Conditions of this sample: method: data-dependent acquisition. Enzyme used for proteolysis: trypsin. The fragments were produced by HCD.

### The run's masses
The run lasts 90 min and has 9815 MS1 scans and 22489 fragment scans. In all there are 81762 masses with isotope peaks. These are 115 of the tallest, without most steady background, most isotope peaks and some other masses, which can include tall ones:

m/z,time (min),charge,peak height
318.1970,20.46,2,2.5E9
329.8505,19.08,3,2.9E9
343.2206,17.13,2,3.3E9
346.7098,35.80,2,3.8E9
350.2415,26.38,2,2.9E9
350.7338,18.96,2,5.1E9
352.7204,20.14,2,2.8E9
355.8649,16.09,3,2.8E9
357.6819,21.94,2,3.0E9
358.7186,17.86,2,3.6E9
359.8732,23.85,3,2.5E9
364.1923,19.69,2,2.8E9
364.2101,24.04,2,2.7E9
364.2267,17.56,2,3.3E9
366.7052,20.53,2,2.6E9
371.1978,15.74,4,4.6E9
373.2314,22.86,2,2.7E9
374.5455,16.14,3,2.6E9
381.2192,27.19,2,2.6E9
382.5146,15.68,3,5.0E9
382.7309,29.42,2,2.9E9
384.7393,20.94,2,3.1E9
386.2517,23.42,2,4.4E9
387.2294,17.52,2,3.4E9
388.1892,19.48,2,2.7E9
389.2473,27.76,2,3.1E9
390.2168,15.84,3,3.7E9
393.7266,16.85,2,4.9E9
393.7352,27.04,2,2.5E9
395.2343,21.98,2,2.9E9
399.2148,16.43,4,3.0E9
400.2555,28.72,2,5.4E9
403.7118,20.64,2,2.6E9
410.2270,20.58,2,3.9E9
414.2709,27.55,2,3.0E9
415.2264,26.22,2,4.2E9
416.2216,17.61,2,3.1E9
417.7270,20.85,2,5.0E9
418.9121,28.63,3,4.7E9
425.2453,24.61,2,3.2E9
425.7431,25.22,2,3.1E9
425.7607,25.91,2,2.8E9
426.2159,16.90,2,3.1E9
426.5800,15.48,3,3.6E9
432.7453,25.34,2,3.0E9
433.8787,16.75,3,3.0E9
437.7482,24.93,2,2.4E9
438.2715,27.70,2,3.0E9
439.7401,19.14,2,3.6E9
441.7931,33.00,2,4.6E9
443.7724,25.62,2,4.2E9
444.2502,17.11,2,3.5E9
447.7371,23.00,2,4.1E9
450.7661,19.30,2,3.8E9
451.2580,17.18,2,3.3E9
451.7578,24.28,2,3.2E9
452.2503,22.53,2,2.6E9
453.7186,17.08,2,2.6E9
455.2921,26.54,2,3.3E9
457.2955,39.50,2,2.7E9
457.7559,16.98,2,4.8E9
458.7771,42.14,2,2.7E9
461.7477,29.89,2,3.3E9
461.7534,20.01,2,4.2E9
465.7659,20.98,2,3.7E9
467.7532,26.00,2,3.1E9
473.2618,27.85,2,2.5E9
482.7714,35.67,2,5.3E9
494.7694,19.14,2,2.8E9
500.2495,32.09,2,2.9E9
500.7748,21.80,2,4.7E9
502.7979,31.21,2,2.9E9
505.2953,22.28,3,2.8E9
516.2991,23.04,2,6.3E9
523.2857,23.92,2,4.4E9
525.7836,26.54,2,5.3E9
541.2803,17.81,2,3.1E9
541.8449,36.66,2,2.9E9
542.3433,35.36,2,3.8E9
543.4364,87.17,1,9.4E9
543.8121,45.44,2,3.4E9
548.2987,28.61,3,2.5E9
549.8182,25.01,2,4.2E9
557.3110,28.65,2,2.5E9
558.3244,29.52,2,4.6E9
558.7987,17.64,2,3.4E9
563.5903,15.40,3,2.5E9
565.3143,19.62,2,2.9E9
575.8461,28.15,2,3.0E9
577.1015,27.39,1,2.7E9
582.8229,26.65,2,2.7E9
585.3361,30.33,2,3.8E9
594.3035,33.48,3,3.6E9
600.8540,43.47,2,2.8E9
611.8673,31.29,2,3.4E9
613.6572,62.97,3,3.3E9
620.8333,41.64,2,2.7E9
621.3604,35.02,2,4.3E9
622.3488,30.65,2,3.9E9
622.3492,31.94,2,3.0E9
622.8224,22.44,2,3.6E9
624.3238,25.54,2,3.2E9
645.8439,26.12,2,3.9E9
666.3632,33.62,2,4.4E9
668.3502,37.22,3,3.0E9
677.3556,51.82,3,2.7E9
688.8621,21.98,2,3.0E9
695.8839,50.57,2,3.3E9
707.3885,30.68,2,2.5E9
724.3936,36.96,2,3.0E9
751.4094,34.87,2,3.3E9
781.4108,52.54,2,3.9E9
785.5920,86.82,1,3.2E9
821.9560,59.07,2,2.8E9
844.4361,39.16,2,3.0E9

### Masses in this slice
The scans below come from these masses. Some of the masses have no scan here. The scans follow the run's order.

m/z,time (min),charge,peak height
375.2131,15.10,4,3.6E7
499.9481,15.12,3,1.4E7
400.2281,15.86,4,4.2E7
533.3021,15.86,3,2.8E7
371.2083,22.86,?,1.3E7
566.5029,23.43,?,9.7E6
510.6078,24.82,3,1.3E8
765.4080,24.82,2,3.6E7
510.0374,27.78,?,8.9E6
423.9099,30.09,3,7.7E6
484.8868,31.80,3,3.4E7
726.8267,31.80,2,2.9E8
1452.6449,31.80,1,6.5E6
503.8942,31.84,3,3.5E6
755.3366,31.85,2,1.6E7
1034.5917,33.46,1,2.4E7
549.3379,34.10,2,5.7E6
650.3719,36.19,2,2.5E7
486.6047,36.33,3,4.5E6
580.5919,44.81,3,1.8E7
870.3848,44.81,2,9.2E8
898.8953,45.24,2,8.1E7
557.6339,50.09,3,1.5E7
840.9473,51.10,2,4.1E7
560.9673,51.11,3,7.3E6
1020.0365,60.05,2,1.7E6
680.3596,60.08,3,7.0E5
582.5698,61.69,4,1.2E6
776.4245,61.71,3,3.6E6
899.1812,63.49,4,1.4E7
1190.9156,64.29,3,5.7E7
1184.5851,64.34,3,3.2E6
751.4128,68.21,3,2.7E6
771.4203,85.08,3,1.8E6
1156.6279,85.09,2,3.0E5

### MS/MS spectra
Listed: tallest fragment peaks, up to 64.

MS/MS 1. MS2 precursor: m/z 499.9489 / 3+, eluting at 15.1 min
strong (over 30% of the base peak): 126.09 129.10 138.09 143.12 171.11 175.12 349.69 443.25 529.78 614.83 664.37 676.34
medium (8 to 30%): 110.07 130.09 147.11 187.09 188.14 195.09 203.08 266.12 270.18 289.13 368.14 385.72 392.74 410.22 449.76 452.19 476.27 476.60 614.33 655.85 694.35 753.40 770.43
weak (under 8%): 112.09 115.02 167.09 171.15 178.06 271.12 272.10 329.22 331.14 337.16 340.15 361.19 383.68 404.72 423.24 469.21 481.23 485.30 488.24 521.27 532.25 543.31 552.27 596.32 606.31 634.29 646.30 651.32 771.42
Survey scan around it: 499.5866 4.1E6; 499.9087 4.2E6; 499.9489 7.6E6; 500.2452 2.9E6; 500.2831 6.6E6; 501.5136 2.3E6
Fragment matches:
- y1, 175.12
- y4, 485.30
- y7, 770.43
- y7^2, 385.72
- y8^2, 449.76
- y9^2, 529.78
- y10^2, 614.83
- y10^3, 410.22
- y11^2, 664.37
- y11^3, 443.25
- b2, 171.11
- b3, 270.18
- y7-NH3, 753.40
- y9-NH3^2, 521.27
- y10-NH3^2, 606.31
- y11-NH3^2, 655.85
- b7-NH3^2, 404.72
- a2, 143.12
- C(+57.02)K internal, 289.13
- K(+42.01)C(+57.02) internal, 331.14
- PTSPGR internal, 596.32
- R-NH3 immonium, 112.09
- K(ac)-NH3 immonium, 126.09
Sequence: AVVK(+42.01)C(+57.02)KPTSPGRR - 0.90

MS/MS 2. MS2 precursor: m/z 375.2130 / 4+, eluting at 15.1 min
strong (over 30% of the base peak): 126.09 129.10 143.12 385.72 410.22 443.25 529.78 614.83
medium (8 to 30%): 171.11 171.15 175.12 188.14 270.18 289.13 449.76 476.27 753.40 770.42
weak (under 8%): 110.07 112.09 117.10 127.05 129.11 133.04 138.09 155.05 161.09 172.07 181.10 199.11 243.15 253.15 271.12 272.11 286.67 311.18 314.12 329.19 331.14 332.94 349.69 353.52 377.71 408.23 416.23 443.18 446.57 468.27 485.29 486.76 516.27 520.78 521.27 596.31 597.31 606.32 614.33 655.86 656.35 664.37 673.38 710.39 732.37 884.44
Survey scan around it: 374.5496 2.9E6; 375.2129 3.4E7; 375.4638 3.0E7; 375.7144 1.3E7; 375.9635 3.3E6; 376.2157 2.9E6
The same neutral mass as scan 1, in a different charge state and at about the same time. Shared peaks include scan 1's y7, y7^2, y8^2, y9^2, y10^2, y10^3, y11^2 and y11^3.
Fragment matches:
- y1, 175.12
- y4, 485.29
- y4^2, 243.15
- y5^2, 286.67
- y6, 673.38
- y7, 770.42
- y7^2, 385.72
- y8^2, 449.76
- y9^2, 529.78
- y9^3, 353.52
- y10^2, 614.83
- y10^3, 410.22
- y11^2, 664.37
- y11^3, 443.25
- y12^3, 476.27
- b2, 171.11
- b3, 270.18
- y4-NH3, 468.27
- y6-NH3, 656.35
- y7-NH3, 753.40
- y9-H2O^2, 520.78
- y10-NH3^2, 606.32
- y11-NH3^2, 655.86
- a2, 143.12
- PT-H2O internal, 181.10
- PT internal, 199.11
- C(+57.02)K internal, 289.13
- PGR internal, 311.18
- K(+42.01)C(+57.02) internal, 331.14
- PTSPGR internal, 596.31
- R-NH3 immonium, 112.09
- K(ac)-NH3 immonium, 126.09
- R immonium, 129.11
- C(cam) immonium, 133.04
Sequence: AVVK(+42.01)C(+57.02)KPTSPGRR - 0.99

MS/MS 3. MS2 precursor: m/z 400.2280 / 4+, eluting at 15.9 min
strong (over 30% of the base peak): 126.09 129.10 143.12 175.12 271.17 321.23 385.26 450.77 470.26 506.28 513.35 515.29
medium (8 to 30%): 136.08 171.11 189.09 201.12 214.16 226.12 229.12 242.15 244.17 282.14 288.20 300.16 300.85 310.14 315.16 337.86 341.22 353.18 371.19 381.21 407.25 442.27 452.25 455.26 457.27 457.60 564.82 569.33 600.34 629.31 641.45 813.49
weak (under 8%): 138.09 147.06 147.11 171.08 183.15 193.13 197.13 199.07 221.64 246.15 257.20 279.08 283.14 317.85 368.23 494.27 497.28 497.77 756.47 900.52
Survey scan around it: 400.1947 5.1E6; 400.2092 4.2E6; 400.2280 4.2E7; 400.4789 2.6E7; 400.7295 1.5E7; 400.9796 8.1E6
Fragment matches:
- y1, 175.12
- y2, 288.20
- y3, 385.26
- y3^2, 193.13
- y4, 513.35
- y5, 641.45
- y5^2, 321.23
- y6, 756.47
- y7, 813.49
- y7^2, 407.25
- y8, 900.52
- y8^2, 450.77
- y8^3, 300.85
- y9^2, 515.29
- y10^2, 564.82
- y11^2, 600.34
- y12^3, 457.27
- b2, 229.12
- b4, 470.26
- b5, 569.33
- y3-NH3, 368.23
- y9-H2O^2, 506.28
- b3-H2O, 381.21
- b4-H2O, 452.25
- a2, 201.12
- a4, 442.27
- AV internal, 171.11
- K(+42.01)A-CO internal, 214.16
- K(+42.01)A internal, 242.15
- KK internal, 257.20
- EK(+42.01)-H2O internal, 282.14
- EK(+42.01) internal, 300.16
- K(+42.01)AV internal, 341.22
- EK(+42.01)A-H2O internal, 353.18
- EK(+42.01)A internal, 371.19
- K(ac)-NH3 immonium, 126.09
- K(ac) immonium, 143.12
Sequence: VEK(+42.01)AVESGDKKPLR - 0.70; or (+42.01)-VEKAVESGDKKPLR - 0.15; or other - 0.15
The doubt is over which residue is modified.

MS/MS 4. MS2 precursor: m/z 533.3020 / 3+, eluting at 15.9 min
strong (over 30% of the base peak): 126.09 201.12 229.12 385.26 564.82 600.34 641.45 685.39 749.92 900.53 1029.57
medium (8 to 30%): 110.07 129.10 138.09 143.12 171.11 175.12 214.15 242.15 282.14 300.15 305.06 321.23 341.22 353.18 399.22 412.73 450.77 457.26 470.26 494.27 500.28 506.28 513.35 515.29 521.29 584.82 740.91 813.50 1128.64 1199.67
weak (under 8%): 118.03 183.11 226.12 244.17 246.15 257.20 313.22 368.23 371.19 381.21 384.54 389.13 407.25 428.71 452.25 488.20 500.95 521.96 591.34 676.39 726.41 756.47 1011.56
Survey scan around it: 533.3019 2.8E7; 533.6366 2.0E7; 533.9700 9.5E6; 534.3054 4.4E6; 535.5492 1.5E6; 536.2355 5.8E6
Fragment matches:
- y1, 175.12
- y3, 385.26
- y4, 513.35
- y5, 641.45
- y5^2, 321.23
- y6, 756.47
- y7, 813.50
- y7^2, 407.25
- y8, 900.53
- y8^2, 450.77
- y9, 1029.57
- y9^2, 515.29
- y10, 1128.64
- y10^2, 564.82
- y11, 1199.67
- y11^2, 600.34
- y12^2, 685.39
- y12^3, 457.26
- y13^2, 749.92
- y13^3, 500.28
- b2, 229.12
- b3, 399.22
- b4, 470.26
- y3-NH3, 368.23
- y9-H2O, 1011.56
- y9-H2O^2, 506.28
- y11-H2O^2, 591.34
- y12-H2O^2, 676.39
- y13-H2O^2, 740.91
- b3-H2O, 381.21
- b4-H2O, 452.25
- a2, 201.12
- AV internal, 171.11
- K(+42.01)A-CO internal, 214.15
- K(+42.01)A internal, 242.15
- KK internal, 257.20
- EK(+42.01)-H2O internal, 282.14
- EK(+42.01) internal, 300.15
- K(+42.01)AV internal, 341.22
- EK(+42.01)A-H2O internal, 353.18
- EK(+42.01)A internal, 371.19
- ESGD internal, 389.13
- K(ac)-NH3 immonium, 126.09
- K(ac) immonium, 143.12
Sequence: VEK(+42.01)AVESGDKKPLR - 0.90

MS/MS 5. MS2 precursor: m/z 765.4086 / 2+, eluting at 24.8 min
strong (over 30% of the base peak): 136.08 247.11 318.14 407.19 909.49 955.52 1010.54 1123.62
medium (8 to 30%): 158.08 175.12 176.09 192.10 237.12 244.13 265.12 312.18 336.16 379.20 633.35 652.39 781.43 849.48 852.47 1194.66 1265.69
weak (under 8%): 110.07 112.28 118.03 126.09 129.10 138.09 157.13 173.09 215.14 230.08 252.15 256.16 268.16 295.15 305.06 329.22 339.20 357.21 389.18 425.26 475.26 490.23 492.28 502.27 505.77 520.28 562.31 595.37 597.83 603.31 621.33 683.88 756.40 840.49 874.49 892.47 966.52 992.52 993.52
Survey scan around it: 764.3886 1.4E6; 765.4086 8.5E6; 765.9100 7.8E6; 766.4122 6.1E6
Fragment matches:
- y1, 175.12
- y2, 312.18
- y3, 425.26
- y4, 595.37
- y5, 652.39
- y6, 781.43
- y7, 852.47
- y8, 909.49
- y9, 1010.54
- y9^2, 505.77
- y10, 1123.62
- y10^2, 562.31
- y11, 1194.66
- y11^2, 597.83
- y12, 1265.69
- y12^2, 633.35
- y13^2, 683.88
- b2, 265.12
- b3, 336.16
- b4, 407.19
- b5, 520.28
- b6, 621.33
- y2-NH3, 295.15
- y8-NH3, 892.47
- y9-H2O, 992.52
- b2-H2O, 247.11
- b3-H2O, 318.14
- b4-H2O, 389.18
- b5-H2O, 502.27
- b6-H2O, 603.31
- a2, 237.12
- a4, 379.20
- a5, 492.28
- parent-H2O^2, 756.40
- TA internal, 173.09
- IT internal, 215.14
- TAA internal, 244.13
- AAI internal, 256.16
- TAAI internal, 357.21
- H immonium, 110.07
- K(ac)-NH3 immonium, 126.09
- Y immonium, 136.08
- y9-H2O 13C, 993.52
Sequence: YTAAITGAEGK(+42.01)IHR - 0.90

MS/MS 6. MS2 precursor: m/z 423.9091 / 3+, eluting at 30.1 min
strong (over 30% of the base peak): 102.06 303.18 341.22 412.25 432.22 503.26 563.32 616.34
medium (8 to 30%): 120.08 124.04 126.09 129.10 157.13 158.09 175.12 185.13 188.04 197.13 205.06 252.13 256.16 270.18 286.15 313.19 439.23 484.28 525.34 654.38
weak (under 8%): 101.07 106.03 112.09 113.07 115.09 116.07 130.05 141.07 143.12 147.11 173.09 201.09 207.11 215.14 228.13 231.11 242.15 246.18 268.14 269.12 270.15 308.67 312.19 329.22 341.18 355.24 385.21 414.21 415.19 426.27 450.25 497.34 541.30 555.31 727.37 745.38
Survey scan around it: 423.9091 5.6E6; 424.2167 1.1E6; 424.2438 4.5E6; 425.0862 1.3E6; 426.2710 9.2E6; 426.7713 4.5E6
Fragment matches:
- y1, 175.12
- y2, 303.18
- y3, 432.22
- y4, 503.26
- y4^2, 252.13
- y5, 616.34
- y5^2, 308.67
- y6, 745.38
- b2, 270.18
- b3, 341.22
- b4, 412.25
- b5, 525.34
- b6, 654.38
- y1-NH3, 158.09
- y2-NH3, 286.15
- y3-H2O, 414.21
- y3-NH3, 415.19
- y6-H2O, 727.37
- a5, 497.34
- AL-CO internal, 157.13
- AE-CO internal, 173.09
- AL internal, 185.13
- AE internal, 201.09
- K(+42.01)A internal, 242.15
- AAL internal, 256.16
- K(+42.01)AA internal, 313.19
- AALE internal, 385.21
- K(+42.01)AAL internal, 426.27
- Q immonium, 101.07
- E immonium, 102.06
- R-NH3 immonium, 112.09
- K(ac)-NH3 immonium, 126.09
- K(ac) immonium, 143.12
Sequence: VK(+42.01)AALELAEQR - 0.50; or (+42.01)-VKAALELAEQR - 0.40
The doubt is over which residue is modified.

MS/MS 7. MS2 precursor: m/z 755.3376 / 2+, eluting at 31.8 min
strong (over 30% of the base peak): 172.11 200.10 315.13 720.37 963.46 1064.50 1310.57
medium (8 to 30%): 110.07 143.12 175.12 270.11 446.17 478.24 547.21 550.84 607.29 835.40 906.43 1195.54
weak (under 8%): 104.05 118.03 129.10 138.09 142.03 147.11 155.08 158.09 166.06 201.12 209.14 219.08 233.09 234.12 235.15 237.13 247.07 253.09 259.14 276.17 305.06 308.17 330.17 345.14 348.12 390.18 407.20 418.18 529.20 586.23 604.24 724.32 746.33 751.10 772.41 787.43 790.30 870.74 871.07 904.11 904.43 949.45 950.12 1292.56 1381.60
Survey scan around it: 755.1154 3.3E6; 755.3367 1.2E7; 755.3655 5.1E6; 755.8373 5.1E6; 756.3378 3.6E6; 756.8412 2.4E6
Fragment matches:
- y1, 175.12
- y2, 276.17
- y4, 478.24
- y5, 607.29
- y6, 720.37
- y7, 835.40
- y8, 906.43
- y9, 963.46
- y10, 1064.50
- y11, 1195.54
- y12, 1310.57
- y13, 1381.60
- b2, 200.10
- b3, 315.13
- b4, 446.17
- b5, 547.21
- b6, 604.24
- b8, 790.30
- y1-NH3, 158.09
- y2-NH3, 259.14
- y3-NH3, 390.18
- y12-H2O, 1292.56
- b5-H2O, 529.20
- b6-H2O, 586.23
- a2, 172.11
- a4, 418.18
- parent-H2O^2, 746.33
- DM-CO internal, 219.08
- MT internal, 233.09
- DM internal, 247.07
- TGAD internal, 345.14
- DMT internal, 348.12
- M immonium, 104.05
Sequence: (+57.02)-AADMTGADIEAMTR - 0.85; or other - 0.15

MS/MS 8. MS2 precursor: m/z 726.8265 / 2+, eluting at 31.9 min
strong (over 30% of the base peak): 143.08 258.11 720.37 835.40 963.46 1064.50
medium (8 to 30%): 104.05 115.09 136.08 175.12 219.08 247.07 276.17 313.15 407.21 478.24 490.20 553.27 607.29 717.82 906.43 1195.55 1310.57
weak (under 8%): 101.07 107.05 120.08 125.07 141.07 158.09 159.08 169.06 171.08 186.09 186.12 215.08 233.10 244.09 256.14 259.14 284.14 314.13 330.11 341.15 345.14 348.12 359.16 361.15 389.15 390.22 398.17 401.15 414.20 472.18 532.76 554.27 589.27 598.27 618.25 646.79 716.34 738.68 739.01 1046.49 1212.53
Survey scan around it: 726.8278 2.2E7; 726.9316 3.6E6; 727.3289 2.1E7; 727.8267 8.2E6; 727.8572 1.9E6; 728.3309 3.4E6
Against scan 7, the neutral mass is about 57.02 Da lighter. Shared peaks include scan 7's y5, y6, y7, y8, y9, y10, y11 and y12. Moved by the same mass: that scan's b2 to 143.08, b3 to 258.11, b4 to 389.15, b5 to 490.20.
Fragment matches:
- y1, 175.12
- y2, 276.17
- y3, 407.21
- y4, 478.24
- y5, 607.29
- y6, 720.37
- y7, 835.40
- y8, 906.43
- y9, 963.46
- y10, 1064.50
- y10^2, 532.76
- y11, 1195.55
- y11^2, 598.27
- y12, 1310.57
- b2, 143.08
- b3, 258.11
- b4, 389.15
- b5, 490.20
- b7, 618.25
- y1-NH3, 158.09
- y2-NH3, 259.14
- y5-H2O, 589.27
- y10-H2O, 1046.49
- y12-H2O^2, 646.79
- b2-H2O, 125.07
- b5-H2O, 472.18
- a2, 115.09
- a4, 361.15
- parent-H2O^2, 717.82
- TG-H2O internal, 141.07
- TG internal, 159.08
- MT-H2O internal, 215.08
- DM-CO internal, 219.08
- MT internal, 233.10
- GAD internal, 244.09
- DM internal, 247.07
- DMT-H2O internal, 330.11
- TGAD internal, 345.14
- DMT internal, 348.12
- M immonium, 104.05
Sequence: AADMTGADIEAMTR - 0.99

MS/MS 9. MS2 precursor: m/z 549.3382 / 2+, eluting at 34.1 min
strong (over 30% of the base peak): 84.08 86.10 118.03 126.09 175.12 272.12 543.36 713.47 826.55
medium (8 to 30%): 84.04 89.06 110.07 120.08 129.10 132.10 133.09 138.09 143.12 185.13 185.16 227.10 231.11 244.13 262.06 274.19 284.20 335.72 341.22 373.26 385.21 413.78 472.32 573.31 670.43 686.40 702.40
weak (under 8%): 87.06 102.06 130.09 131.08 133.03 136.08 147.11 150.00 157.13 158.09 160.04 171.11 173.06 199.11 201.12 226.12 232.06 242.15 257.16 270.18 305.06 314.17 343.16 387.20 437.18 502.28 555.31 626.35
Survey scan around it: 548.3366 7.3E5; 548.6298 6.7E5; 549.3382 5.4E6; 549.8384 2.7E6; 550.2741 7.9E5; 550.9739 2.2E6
Fragment matches:
- y1, 175.12
- y2, 274.19
- y3, 373.26
- y4, 472.32
- y5, 543.36
- y6, 713.47
- y7, 826.55
- y7^2, 413.78
- b2, 173.06
- b3, 272.12
- b4, 385.21
- b5, 555.31
- b6, 626.35
- y1-NH3, 158.09
- y2-NH3, 257.16
- a3, 244.13
- AV internal, 171.11
- K(+42.01)A internal, 242.15
- AVV internal, 270.18
- LK(+42.01) internal, 284.20
- K(+42.01)AV internal, 341.22
- L/I immonium, 86.10
- K(ac)-NH3 immonium, 126.09
- K(ac) immonium, 143.12
Sequence: GDVLK(+42.01)AVVVR - 0.90

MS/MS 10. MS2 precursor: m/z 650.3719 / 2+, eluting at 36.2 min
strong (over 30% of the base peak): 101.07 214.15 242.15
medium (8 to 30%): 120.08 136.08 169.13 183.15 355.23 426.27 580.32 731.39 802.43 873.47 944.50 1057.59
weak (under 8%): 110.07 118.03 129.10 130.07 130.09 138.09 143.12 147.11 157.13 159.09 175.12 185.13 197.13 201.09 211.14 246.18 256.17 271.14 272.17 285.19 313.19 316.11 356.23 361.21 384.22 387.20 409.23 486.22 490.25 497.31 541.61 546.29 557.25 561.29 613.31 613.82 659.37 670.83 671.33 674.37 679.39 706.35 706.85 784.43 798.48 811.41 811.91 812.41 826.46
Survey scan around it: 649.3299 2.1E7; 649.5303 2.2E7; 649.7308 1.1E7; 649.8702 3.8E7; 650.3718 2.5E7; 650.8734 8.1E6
Fragment matches:
- y1, 175.12
- y7, 873.47
- y8, 944.50
- y9, 1057.59
- b2, 242.15
- b3, 355.23
- b4, 426.27
- b8, 812.41
- a1, 101.07
- a2, 214.15
- IA-CO internal, 157.13
- IA internal, 185.13
- AE internal, 201.09
Sequence: QLIAEAEGRRR picked at isotope +1 - 0.80; or QLIAAEEGRRR picked at isotope +1 - 0.10
The order of two neighbouring residues is in doubt.

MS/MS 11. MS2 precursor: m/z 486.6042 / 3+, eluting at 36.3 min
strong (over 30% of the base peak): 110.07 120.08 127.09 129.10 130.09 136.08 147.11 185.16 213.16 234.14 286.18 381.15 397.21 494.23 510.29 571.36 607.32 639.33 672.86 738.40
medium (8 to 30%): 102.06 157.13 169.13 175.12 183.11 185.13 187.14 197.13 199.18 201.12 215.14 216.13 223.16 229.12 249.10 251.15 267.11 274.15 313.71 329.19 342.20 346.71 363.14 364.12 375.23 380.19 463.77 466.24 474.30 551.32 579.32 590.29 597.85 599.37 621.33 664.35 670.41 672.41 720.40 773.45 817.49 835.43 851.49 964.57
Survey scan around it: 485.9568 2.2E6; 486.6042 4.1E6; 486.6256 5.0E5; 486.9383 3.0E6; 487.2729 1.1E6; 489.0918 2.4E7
Fragment matches:
- y1, 147.11
- y2, 234.14
- y3, 397.21
- y4, 510.29
- y5, 639.33
- y6, 738.40
- y7, 851.49
- y8, 964.57
- y9^2, 551.32
- y11^2, 672.86
- b4, 494.23
- b5, 607.32
- b6, 720.40
- y1-H2O, 129.10
- y1-NH3, 130.09
- y2-H2O, 216.13
- y5-H2O, 621.33
- y11-NH3^2, 664.35
- a4, 466.24
- a5, 579.32
- IV-CO internal, 185.16
- VE-CO internal, 201.12
- IV internal, 213.16
- HL-CO internal, 223.16
- VE internal, 229.12
- EH-H2O internal, 249.10
- HL internal, 251.15
- EH internal, 267.11
- IVE internal, 342.20
- NEH-H2O internal, 363.14
- EHL internal, 380.19
- NEH internal, 381.15
- E immonium, 102.06
- H immonium, 110.07
- Y immonium, 136.08
Sequence: INEHLIVELYSK - 0.99

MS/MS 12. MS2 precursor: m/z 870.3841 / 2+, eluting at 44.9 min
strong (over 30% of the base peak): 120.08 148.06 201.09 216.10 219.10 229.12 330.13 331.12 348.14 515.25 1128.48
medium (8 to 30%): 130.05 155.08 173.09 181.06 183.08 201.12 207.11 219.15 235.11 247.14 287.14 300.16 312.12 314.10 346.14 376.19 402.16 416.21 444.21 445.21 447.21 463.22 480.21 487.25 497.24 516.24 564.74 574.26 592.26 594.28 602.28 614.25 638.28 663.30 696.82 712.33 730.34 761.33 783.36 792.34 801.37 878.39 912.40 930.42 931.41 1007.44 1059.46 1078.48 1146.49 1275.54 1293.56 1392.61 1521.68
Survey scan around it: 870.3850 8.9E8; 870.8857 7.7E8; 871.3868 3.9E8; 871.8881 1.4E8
Fragment matches:
- y1, 148.06
- y2, 219.10
- y3, 348.14
- y4, 447.21
- y5, 594.28
- b2, 216.10
- b3, 331.12
- b4, 444.21
- b5, 515.25
- b6, 602.28
- b7, 730.34
- b8, 801.37
- b9, 930.42
- b10, 1059.46
- b11, 1146.49
- b12, 1293.56
- b13, 1392.61
- b14, 1521.68
- y1-H2O, 130.05
- y2-H2O, 201.09
- y3-H2O, 330.13
- y6-H2O, 663.30
- y7-H2O, 792.34
- b3-NH3, 314.10
- b5-H2O, 497.24
- b7-H2O, 712.33
- b8-H2O, 783.36
- b9-H2O, 912.40
- b11-H2O, 1128.48
- b12-H2O, 1275.54
- a4, 416.21
- a5, 487.25
- DL-CO internal, 201.12
- SF-CO internal, 207.11
- FV-CO internal, 219.15
- DL internal, 229.12
- SF internal, 235.11
- FV internal, 247.14
- ASQ internal, 287.14
- DLA internal, 300.16
- FVE internal, 376.19
- ESFV internal, 463.22
- F immonium, 120.08
Sequence: SQDLASQAEESFVEAE - 0.99

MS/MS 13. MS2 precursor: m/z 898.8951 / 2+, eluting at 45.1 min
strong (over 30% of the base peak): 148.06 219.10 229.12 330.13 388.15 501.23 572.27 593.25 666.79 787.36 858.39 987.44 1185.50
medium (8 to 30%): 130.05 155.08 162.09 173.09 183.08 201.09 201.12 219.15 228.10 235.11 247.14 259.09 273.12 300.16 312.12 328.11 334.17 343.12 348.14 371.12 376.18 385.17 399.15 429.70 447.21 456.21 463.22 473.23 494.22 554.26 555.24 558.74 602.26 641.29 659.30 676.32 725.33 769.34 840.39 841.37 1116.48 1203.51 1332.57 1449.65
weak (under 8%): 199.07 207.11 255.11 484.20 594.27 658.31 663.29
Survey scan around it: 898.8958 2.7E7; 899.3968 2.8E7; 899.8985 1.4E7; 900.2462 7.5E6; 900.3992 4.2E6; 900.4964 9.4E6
Fragment matches: -
Sequence: unassigned

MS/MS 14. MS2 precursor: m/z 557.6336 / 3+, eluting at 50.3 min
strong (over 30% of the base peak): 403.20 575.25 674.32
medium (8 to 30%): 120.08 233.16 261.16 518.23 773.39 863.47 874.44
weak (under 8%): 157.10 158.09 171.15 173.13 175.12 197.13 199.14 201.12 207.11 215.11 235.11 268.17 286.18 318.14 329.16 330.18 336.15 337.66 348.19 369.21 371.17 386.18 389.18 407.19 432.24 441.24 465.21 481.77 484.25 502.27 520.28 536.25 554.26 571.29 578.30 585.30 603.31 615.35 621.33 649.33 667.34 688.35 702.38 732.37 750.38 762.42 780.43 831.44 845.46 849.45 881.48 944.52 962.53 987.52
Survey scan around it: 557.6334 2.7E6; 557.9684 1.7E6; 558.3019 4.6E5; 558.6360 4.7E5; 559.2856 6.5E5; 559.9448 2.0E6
Fragment matches:
- y1, 175.12
- b2, 261.16
- b3, 348.19
- b6, 667.34
- b7, 780.43
- b8, 881.48
- y1-NH3, 158.09
- y2-NH3, 215.11
- y7-NH3^2, 336.15
- b3-H2O, 330.18
- b5-H2O, 578.30
- b6-H2O, 649.33
- b7-H2O, 762.42
- b8-H2O, 863.47
- b9-H2O, 962.53
- a2, 233.16
- TAL-H2O internal, 268.17
- TAL internal, 286.18
- SFTA internal, 407.19
- F immonium, 120.08
Sequence: IFSFTALTVVGNGEGR picked at isotope +3 - 0.90

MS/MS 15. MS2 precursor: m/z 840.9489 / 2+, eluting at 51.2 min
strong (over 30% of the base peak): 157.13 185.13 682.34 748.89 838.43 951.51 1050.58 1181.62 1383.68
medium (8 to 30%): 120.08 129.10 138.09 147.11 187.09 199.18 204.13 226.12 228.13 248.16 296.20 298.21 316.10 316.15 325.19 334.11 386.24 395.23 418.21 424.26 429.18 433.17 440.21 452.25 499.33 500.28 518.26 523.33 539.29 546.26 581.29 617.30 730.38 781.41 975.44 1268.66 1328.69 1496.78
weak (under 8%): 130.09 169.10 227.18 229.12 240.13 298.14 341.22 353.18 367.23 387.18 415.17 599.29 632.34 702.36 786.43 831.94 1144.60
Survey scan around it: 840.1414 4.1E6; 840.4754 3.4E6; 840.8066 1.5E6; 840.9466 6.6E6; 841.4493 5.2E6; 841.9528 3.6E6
Fragment matches:
- y1, 147.11
- y2, 248.16
- y3, 395.23
- y4, 452.25
- y5, 581.29
- y6, 682.34
- y7, 781.41
- y8, 838.43
- y9, 951.51
- y10, 1050.58
- y11, 1181.62
- y12, 1268.66
- y13, 1383.68
- y14, 1496.78
- y14^2, 748.89
- b2, 185.13
- b3, 298.21
- b5, 500.28
- b7, 730.38
- y1-H2O, 129.10
- y1-NH3, 130.09
- a2, 157.13
- parent-H2O^2, 831.94
- LL-CO internal, 199.18
- LL internal, 227.18
- LN(+0.98) internal, 229.12
- LN(+0.98)S-H2O internal, 298.14
- N(+0.98)SM-H2O internal, 316.10
- LN(+0.98)S internal, 316.15
- N(+0.98)SM internal, 334.11
- N(+0.98)SMV internal, 433.17
- F immonium, 120.08
Sequence: ALLN(+0.98)SMVIGVTEGFTK - 0.99

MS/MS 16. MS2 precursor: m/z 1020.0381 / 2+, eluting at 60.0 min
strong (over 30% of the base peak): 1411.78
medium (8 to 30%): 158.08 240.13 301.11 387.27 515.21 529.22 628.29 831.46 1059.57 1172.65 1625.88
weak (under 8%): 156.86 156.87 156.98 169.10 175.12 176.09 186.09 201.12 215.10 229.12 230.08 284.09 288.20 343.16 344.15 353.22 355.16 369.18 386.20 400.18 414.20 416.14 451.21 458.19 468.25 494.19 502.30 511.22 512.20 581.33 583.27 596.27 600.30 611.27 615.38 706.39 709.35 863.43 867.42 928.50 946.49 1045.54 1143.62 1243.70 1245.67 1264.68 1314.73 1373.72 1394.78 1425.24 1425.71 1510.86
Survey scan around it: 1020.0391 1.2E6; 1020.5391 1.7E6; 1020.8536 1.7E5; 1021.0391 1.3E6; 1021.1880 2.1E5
Fragment matches:
- y1, 175.12
- y2, 288.20
- y3, 387.27
- y4, 502.30
- y5, 615.38
- y7, 831.46
- y8, 946.49
- y9, 1059.57
- y10, 1172.65
- y11, 1243.70
- y12, 1314.73
- y13, 1411.78
- y13^2, 706.39
- y14, 1510.86
- y15, 1625.88
- b2, 186.09
- b3, 301.11
- b4, 414.20
- b5, 529.22
- b6, 628.29
- b9, 867.42
- b3-NH3, 284.09
- b5-H2O, 511.22
- b5-NH3, 512.20
- b6-NH3, 611.27
- a4, 386.20
- a6, 600.30
- PA internal, 169.10
- DI-CO internal, 201.12
- DV internal, 215.10
- DI internal, 229.12
- ND internal, 230.08
- PAA internal, 240.13
- NDI internal, 343.16
- DID internal, 344.15
- PAAL internal, 353.22
- NDID internal, 458.19
- PAALID internal, 581.33
Sequence: ANDIDVPAALIDSEIDVLR - 0.99

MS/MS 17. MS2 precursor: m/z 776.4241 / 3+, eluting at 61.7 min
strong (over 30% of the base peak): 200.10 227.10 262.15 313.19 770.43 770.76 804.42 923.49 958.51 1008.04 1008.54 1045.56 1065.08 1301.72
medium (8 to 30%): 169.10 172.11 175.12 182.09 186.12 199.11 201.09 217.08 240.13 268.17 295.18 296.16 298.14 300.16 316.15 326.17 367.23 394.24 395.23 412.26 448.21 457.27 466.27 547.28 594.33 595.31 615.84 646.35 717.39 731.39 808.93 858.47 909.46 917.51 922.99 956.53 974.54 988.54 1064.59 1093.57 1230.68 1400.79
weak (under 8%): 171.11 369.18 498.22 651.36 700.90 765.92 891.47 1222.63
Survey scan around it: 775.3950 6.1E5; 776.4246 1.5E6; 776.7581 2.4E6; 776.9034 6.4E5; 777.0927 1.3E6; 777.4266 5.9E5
Fragment matches:
- y1, 175.12
- y2, 262.15
- y4, 448.21
- y5, 547.28
- y6, 646.35
- y7, 717.39
- y8, 804.42
- y9, 917.51
- y10, 988.54
- y11, 1045.56
- y12, 1230.68
- y12^2, 615.84
- y13, 1301.72
- y13^2, 651.36
- y14, 1400.79
- y14^2, 700.90
- y16^2, 808.93
- y17^2, 858.47
- y18^2, 922.99
- y19^2, 958.51
- y20^2, 1008.04
- y21^2, 1064.59
- b2, 200.10
- b3, 313.19
- b4, 412.26
- b2-H2O, 182.09
- b3-H2O, 295.18
- b3-NH3, 296.16
- b4-H2O, 394.24
- b4-NH3, 395.23
- b5-NH3, 466.27
- b6-H2O, 594.33
- b6-NH3, 595.31
- b9-H2O, 909.46
- b10-H2O, 1008.54
- a2, 172.11
- parent-NH3^3, 770.76
- VA internal, 171.11
- AE internal, 201.09
- SE internal, 217.08
- EVS-H2O internal, 298.14
- VAE internal, 300.16
- EVS internal, 316.15
- y18^2 13C, 923.49
- y21^2 13C, 1065.08
Sequence: QAIVAEVSEVAK(+57.02)GALSAVVADSR - 0.90

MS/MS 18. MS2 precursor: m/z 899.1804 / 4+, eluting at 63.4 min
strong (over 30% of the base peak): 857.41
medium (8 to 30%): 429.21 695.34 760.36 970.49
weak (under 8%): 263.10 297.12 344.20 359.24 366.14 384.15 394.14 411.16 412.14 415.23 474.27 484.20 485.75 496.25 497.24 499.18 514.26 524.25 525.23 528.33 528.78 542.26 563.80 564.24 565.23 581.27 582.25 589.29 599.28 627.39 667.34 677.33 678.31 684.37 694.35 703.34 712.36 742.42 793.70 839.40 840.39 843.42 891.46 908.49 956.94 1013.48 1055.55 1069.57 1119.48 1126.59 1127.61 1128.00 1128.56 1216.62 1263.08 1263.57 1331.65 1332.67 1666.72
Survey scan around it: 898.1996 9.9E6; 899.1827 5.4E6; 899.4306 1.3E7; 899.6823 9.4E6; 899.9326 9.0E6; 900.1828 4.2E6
Fragment matches:
- y3, 359.24
- y4, 474.27
- y5, 589.29
- y6, 703.34
- y7, 760.36
- y8, 857.41
- y8^2, 429.21
- y9, 970.49
- y9^2, 485.75
- y11, 1216.62
- y12^2, 678.31
- b5, 542.26
- b6, 599.28
- b7, 712.36
- b9, 908.49
- b10, 1055.55
- b11, 1126.59
- y8-H2O, 839.40
- y8-NH3, 840.39
- y21-H2O^2, 1119.48
- b3-H2O, 297.12
- b4-H2O, 411.16
- b4-NH3, 412.14
- b5-H2O, 524.25
- b5-NH3, 525.23
- b6-H2O, 581.27
- b6-NH3, 582.25
- b7-H2O, 694.35
- b7-NH3, 695.34
- b9-NH3, 891.46
- a5, 514.26
- a7, 684.37
- PVF internal, 344.20
- PGND internal, 384.15
- PVFA internal, 415.23
- PGNDD internal, 499.18
- PVFAIV internal, 627.39
Sequence: EANNLGIPVFAIVDTNSDPDGVDFVIPGNDDAIR + an aluminium ion in place of three protons (+23.958 Da) (site open) - 0.40; or other - 0.60

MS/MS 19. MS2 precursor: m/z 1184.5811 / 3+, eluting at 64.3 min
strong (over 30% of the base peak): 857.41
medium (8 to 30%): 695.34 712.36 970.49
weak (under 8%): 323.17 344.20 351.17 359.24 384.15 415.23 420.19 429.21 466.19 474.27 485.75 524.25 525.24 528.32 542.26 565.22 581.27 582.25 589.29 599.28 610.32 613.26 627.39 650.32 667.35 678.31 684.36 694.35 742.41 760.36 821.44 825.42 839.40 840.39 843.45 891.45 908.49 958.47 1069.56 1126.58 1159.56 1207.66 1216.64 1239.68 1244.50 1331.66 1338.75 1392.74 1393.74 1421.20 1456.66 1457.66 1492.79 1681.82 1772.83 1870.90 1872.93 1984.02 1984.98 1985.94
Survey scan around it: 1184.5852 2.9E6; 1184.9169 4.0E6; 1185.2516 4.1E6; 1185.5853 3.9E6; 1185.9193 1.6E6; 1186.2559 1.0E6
Fragment matches:
- y3, 359.24
- y4, 474.27
- y5, 589.29
- y7, 760.36
- y8, 857.41
- y8^2, 429.21
- y9, 970.49
- y9^2, 485.75
- y10, 1069.56
- y11, 1216.64
- y12, 1331.66
- y16, 1681.82
- b5, 542.26
- b6, 599.28
- b7, 712.36
- b9, 908.49
- b11, 1126.58
- b12, 1239.68
- b13, 1338.75
- b18, 1870.90
- y8-H2O, 839.40
- y8-NH3, 840.39
- b5-H2O, 524.25
- b5-NH3, 525.24
- b6-H2O, 581.27
- b6-NH3, 582.25
- b7-H2O, 694.35
- b7-NH3, 695.34
- b9-NH3, 891.45
- PVF internal, 344.20
- PD(-18.01)GV internal, 351.17
- PGND internal, 384.15
- PVFA internal, 415.23
- PD(-18.01)GVD internal, 466.19
- PVFAI internal, 528.32
- PD(-18.01)GVDF internal, 613.26
- PVFAIV internal, 627.39
Sequence: EANNLGIPVFAIVDTNSDPD(-18.01)GVDFVIPGNDDAIR - 0.70; or EANNLGIPVFAIVDTNSD(-18.01)PDGVDFVIPGNDDAIR - 0.05; or EANNLGIPVFAIVD(-18.01)TNSDPDGVDFVIPGNDDAIR - 0.05; or other - 0.20
The doubt is over which residue is modified.

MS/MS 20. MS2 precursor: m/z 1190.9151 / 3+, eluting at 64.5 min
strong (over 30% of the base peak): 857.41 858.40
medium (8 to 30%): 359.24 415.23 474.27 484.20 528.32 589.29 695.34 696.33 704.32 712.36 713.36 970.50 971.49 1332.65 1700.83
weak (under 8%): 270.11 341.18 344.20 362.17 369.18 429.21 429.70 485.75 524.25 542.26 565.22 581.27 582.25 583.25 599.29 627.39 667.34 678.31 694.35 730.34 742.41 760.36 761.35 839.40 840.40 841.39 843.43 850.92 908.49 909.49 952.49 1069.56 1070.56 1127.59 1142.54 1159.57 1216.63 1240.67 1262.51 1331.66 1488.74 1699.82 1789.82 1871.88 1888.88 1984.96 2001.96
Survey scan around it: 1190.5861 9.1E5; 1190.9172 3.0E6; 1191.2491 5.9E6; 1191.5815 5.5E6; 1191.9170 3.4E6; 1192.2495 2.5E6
Fragment matches:
- y3, 359.24
- y4, 474.27
- y5, 589.29
- y7, 760.36
- y8, 857.41
- y8^2, 429.21
- y9, 970.50
- y9^2, 485.75
- y10, 1069.56
- y11, 1216.63
- y12, 1331.66
- y16, 1699.82
- b5, 542.26
- b7, 712.36
- b9, 908.49
- b18, 1871.88
- y8-H2O, 839.40
- y9-H2O, 952.49
- b5-H2O, 524.25
- b6-H2O, 581.27
- b6-NH3, 582.25
- b7-H2O, 694.35
- b7-NH3, 695.34
- PDG internal, 270.11
- PVF internal, 344.20
- VDF internal, 362.17
- PDGV internal, 369.18
- PVFA internal, 415.23
- PDGVD internal, 484.20
- PVFAI internal, 528.32
- PVFAIV internal, 627.39
- b9 13C, 909.49
- y10 13C, 1070.56
- y12 13C, 1332.65
- y16 13C, 1700.83
Sequence: EANNLGIPVFAIVDTN(+0.98)SDPDGVDFVIPGNDDAIR - 0.25; or EANNLGIPVFAIVDTNSDPDGVDFVIPGNDDAIR picked at isotope +1 - 0.05; or other - 0.70

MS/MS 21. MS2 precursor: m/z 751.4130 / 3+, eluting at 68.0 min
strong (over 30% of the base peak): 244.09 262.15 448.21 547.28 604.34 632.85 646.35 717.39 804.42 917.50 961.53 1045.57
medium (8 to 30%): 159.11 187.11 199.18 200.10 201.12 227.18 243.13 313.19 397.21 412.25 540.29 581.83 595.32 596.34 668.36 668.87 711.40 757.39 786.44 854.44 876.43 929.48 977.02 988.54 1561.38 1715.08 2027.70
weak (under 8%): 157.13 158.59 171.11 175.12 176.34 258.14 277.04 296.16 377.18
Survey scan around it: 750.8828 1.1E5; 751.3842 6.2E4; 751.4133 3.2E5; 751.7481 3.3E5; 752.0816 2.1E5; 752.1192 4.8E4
Fragment matches:
- y1, 175.12
- y2, 262.15
- y3, 377.18
- y4, 448.21
- y5, 547.28
- y6, 646.35
- y7, 717.39
- y8, 804.42
- y9, 917.50
- y10, 988.54
- y11, 1045.57
- b2, 200.10
- b3, 313.19
- b4, 412.25
- b7, 711.40
- b12^2, 604.34
- b13^2, 632.85
- b14^2, 668.36
- y20-H2O^2, 961.53
- b3-NH3, 296.16
- VS-CO internal, 159.11
- VA internal, 171.11
- VS internal, 187.11
- LS internal, 201.12
- SAV internal, 258.14
- VSE(-18.01)V internal, 397.21
- b14^2 13C, 668.87
Sequence: QAIVAEVSE(-18.01)VAKGALSAVVADSR - 0.45; or QAIVAEVS(-18.01)EVAKGALSAVVADSR - 0.30; or other - 0.25
The doubt is over which residue is modified.

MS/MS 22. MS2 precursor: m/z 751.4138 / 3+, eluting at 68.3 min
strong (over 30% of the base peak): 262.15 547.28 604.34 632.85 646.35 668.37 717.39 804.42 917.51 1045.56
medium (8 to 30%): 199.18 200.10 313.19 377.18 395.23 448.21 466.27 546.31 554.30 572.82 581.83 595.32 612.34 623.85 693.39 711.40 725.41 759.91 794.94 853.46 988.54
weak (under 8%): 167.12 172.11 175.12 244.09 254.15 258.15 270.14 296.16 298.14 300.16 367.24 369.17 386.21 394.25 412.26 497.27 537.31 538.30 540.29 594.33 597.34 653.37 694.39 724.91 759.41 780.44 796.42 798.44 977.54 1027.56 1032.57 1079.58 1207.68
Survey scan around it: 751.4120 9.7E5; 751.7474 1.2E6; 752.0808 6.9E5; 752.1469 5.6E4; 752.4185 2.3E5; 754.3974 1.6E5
Fragment matches: -
Sequence: no reliable match

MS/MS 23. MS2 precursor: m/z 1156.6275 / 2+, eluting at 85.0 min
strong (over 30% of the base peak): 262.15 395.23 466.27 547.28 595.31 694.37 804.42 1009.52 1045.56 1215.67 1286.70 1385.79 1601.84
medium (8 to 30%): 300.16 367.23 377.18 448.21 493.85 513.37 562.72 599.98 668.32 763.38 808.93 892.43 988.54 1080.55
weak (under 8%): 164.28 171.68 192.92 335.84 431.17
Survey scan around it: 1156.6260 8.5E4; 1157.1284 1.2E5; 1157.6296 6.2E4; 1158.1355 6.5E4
Relative to scan 17, this peptide measures about 15.01 Da lighter. Recurring here: scan 17's y2, y4, y5, y8, y10 and y11. Shifted by that mass: that scan's y12 to 1215.67, y13 to 1286.70, y14 to 1385.79.
Fragment matches:
- y2, 262.15
- y3, 377.18
- y4, 448.21
- y5, 547.28
- y8, 804.42
- y10, 988.54
- y11, 1045.56
- y12, 1215.67
- y13, 1286.70
- y14, 1385.79
- y16, 1601.84
- b4-NH3, 395.23
- b5-NH3, 466.27
- b6-NH3, 595.31
- b7-NH3, 694.37
- b10-NH3, 1009.52
- b11-NH3, 1080.55
- VAE internal, 300.16
Sequence: QAIVAEVSEVAK(+42.01)GALSAVVADSR - 0.90

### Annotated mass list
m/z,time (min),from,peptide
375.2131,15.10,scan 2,AVVK(+42.01)C(+57.02)KPTSPGRR
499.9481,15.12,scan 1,AVVK(+42.01)C(+57.02)KPTSPGRR
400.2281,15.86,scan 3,VEK(+42.01)AVESGDKKPLR (site uncertain)
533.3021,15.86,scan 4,VEK(+42.01)AVESGDKKPLR
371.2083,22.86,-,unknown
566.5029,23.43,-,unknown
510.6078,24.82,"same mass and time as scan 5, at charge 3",YTAAITGAEGK(+42.01)IHR
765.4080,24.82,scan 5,YTAAITGAEGK(+42.01)IHR
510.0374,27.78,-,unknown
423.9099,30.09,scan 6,VK(+42.01)AALELAEQR (site uncertain)
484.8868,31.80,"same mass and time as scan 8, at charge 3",AADMTGADIEAMTR
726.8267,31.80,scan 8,AADMTGADIEAMTR
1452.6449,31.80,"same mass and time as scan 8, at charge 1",AADMTGADIEAMTR
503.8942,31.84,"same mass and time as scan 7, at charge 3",(+57.02)-AADMTGADIEAMTR
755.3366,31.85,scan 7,(+57.02)-AADMTGADIEAMTR
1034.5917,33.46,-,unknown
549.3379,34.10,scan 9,GDVLK(+42.01)AVVVR
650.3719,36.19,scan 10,QLIAEAEGRRR picked at isotope +1 (uncertain)
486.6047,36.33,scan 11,INEHLIVELYSK
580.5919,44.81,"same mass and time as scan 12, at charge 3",SQDLASQAEESFVEAE
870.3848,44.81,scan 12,SQDLASQAEESFVEAE
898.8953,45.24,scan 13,unknown
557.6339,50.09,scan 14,IFSFTALTVVGNGEGR picked at isotope +3
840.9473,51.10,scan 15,ALLN(+0.98)SMVIGVTEGFTK
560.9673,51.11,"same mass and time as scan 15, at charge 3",ALLN(+0.98)SMVIGVTEGFTK
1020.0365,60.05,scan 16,ANDIDVPAALIDSEIDVLR
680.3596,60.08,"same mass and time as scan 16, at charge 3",ANDIDVPAALIDSEIDVLR
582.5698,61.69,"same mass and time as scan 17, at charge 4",QAIVAEVSEVAK(+57.02)GALSAVVADSR
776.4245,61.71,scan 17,QAIVAEVSEVAK(+57.02)GALSAVVADSR
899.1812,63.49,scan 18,EANNLGIPVFAIVDTNSDPDGVDFVIPGNDDAIR with an aluminium ion in place of three protons (+23.958 Da) (unlocalised) (only a guess)
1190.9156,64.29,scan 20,EANNLGIPVFAIVDTN(+0.98)SDPDGVDFVIPGNDDAIR (only a guess)
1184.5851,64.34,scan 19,EANNLGIPVFAIVDTNSDPD(-18.01)GVDFVIPGNDDAIR (uncertain)
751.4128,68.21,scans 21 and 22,QAIVAEVSE(-18.01)VAKGALSAVVADSR (only a guess)
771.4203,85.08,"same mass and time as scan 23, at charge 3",QAIVAEVSEVAK(+42.01)GALSAVVADSR
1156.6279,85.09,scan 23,QAIVAEVSEVAK(+42.01)GALSAVVADSR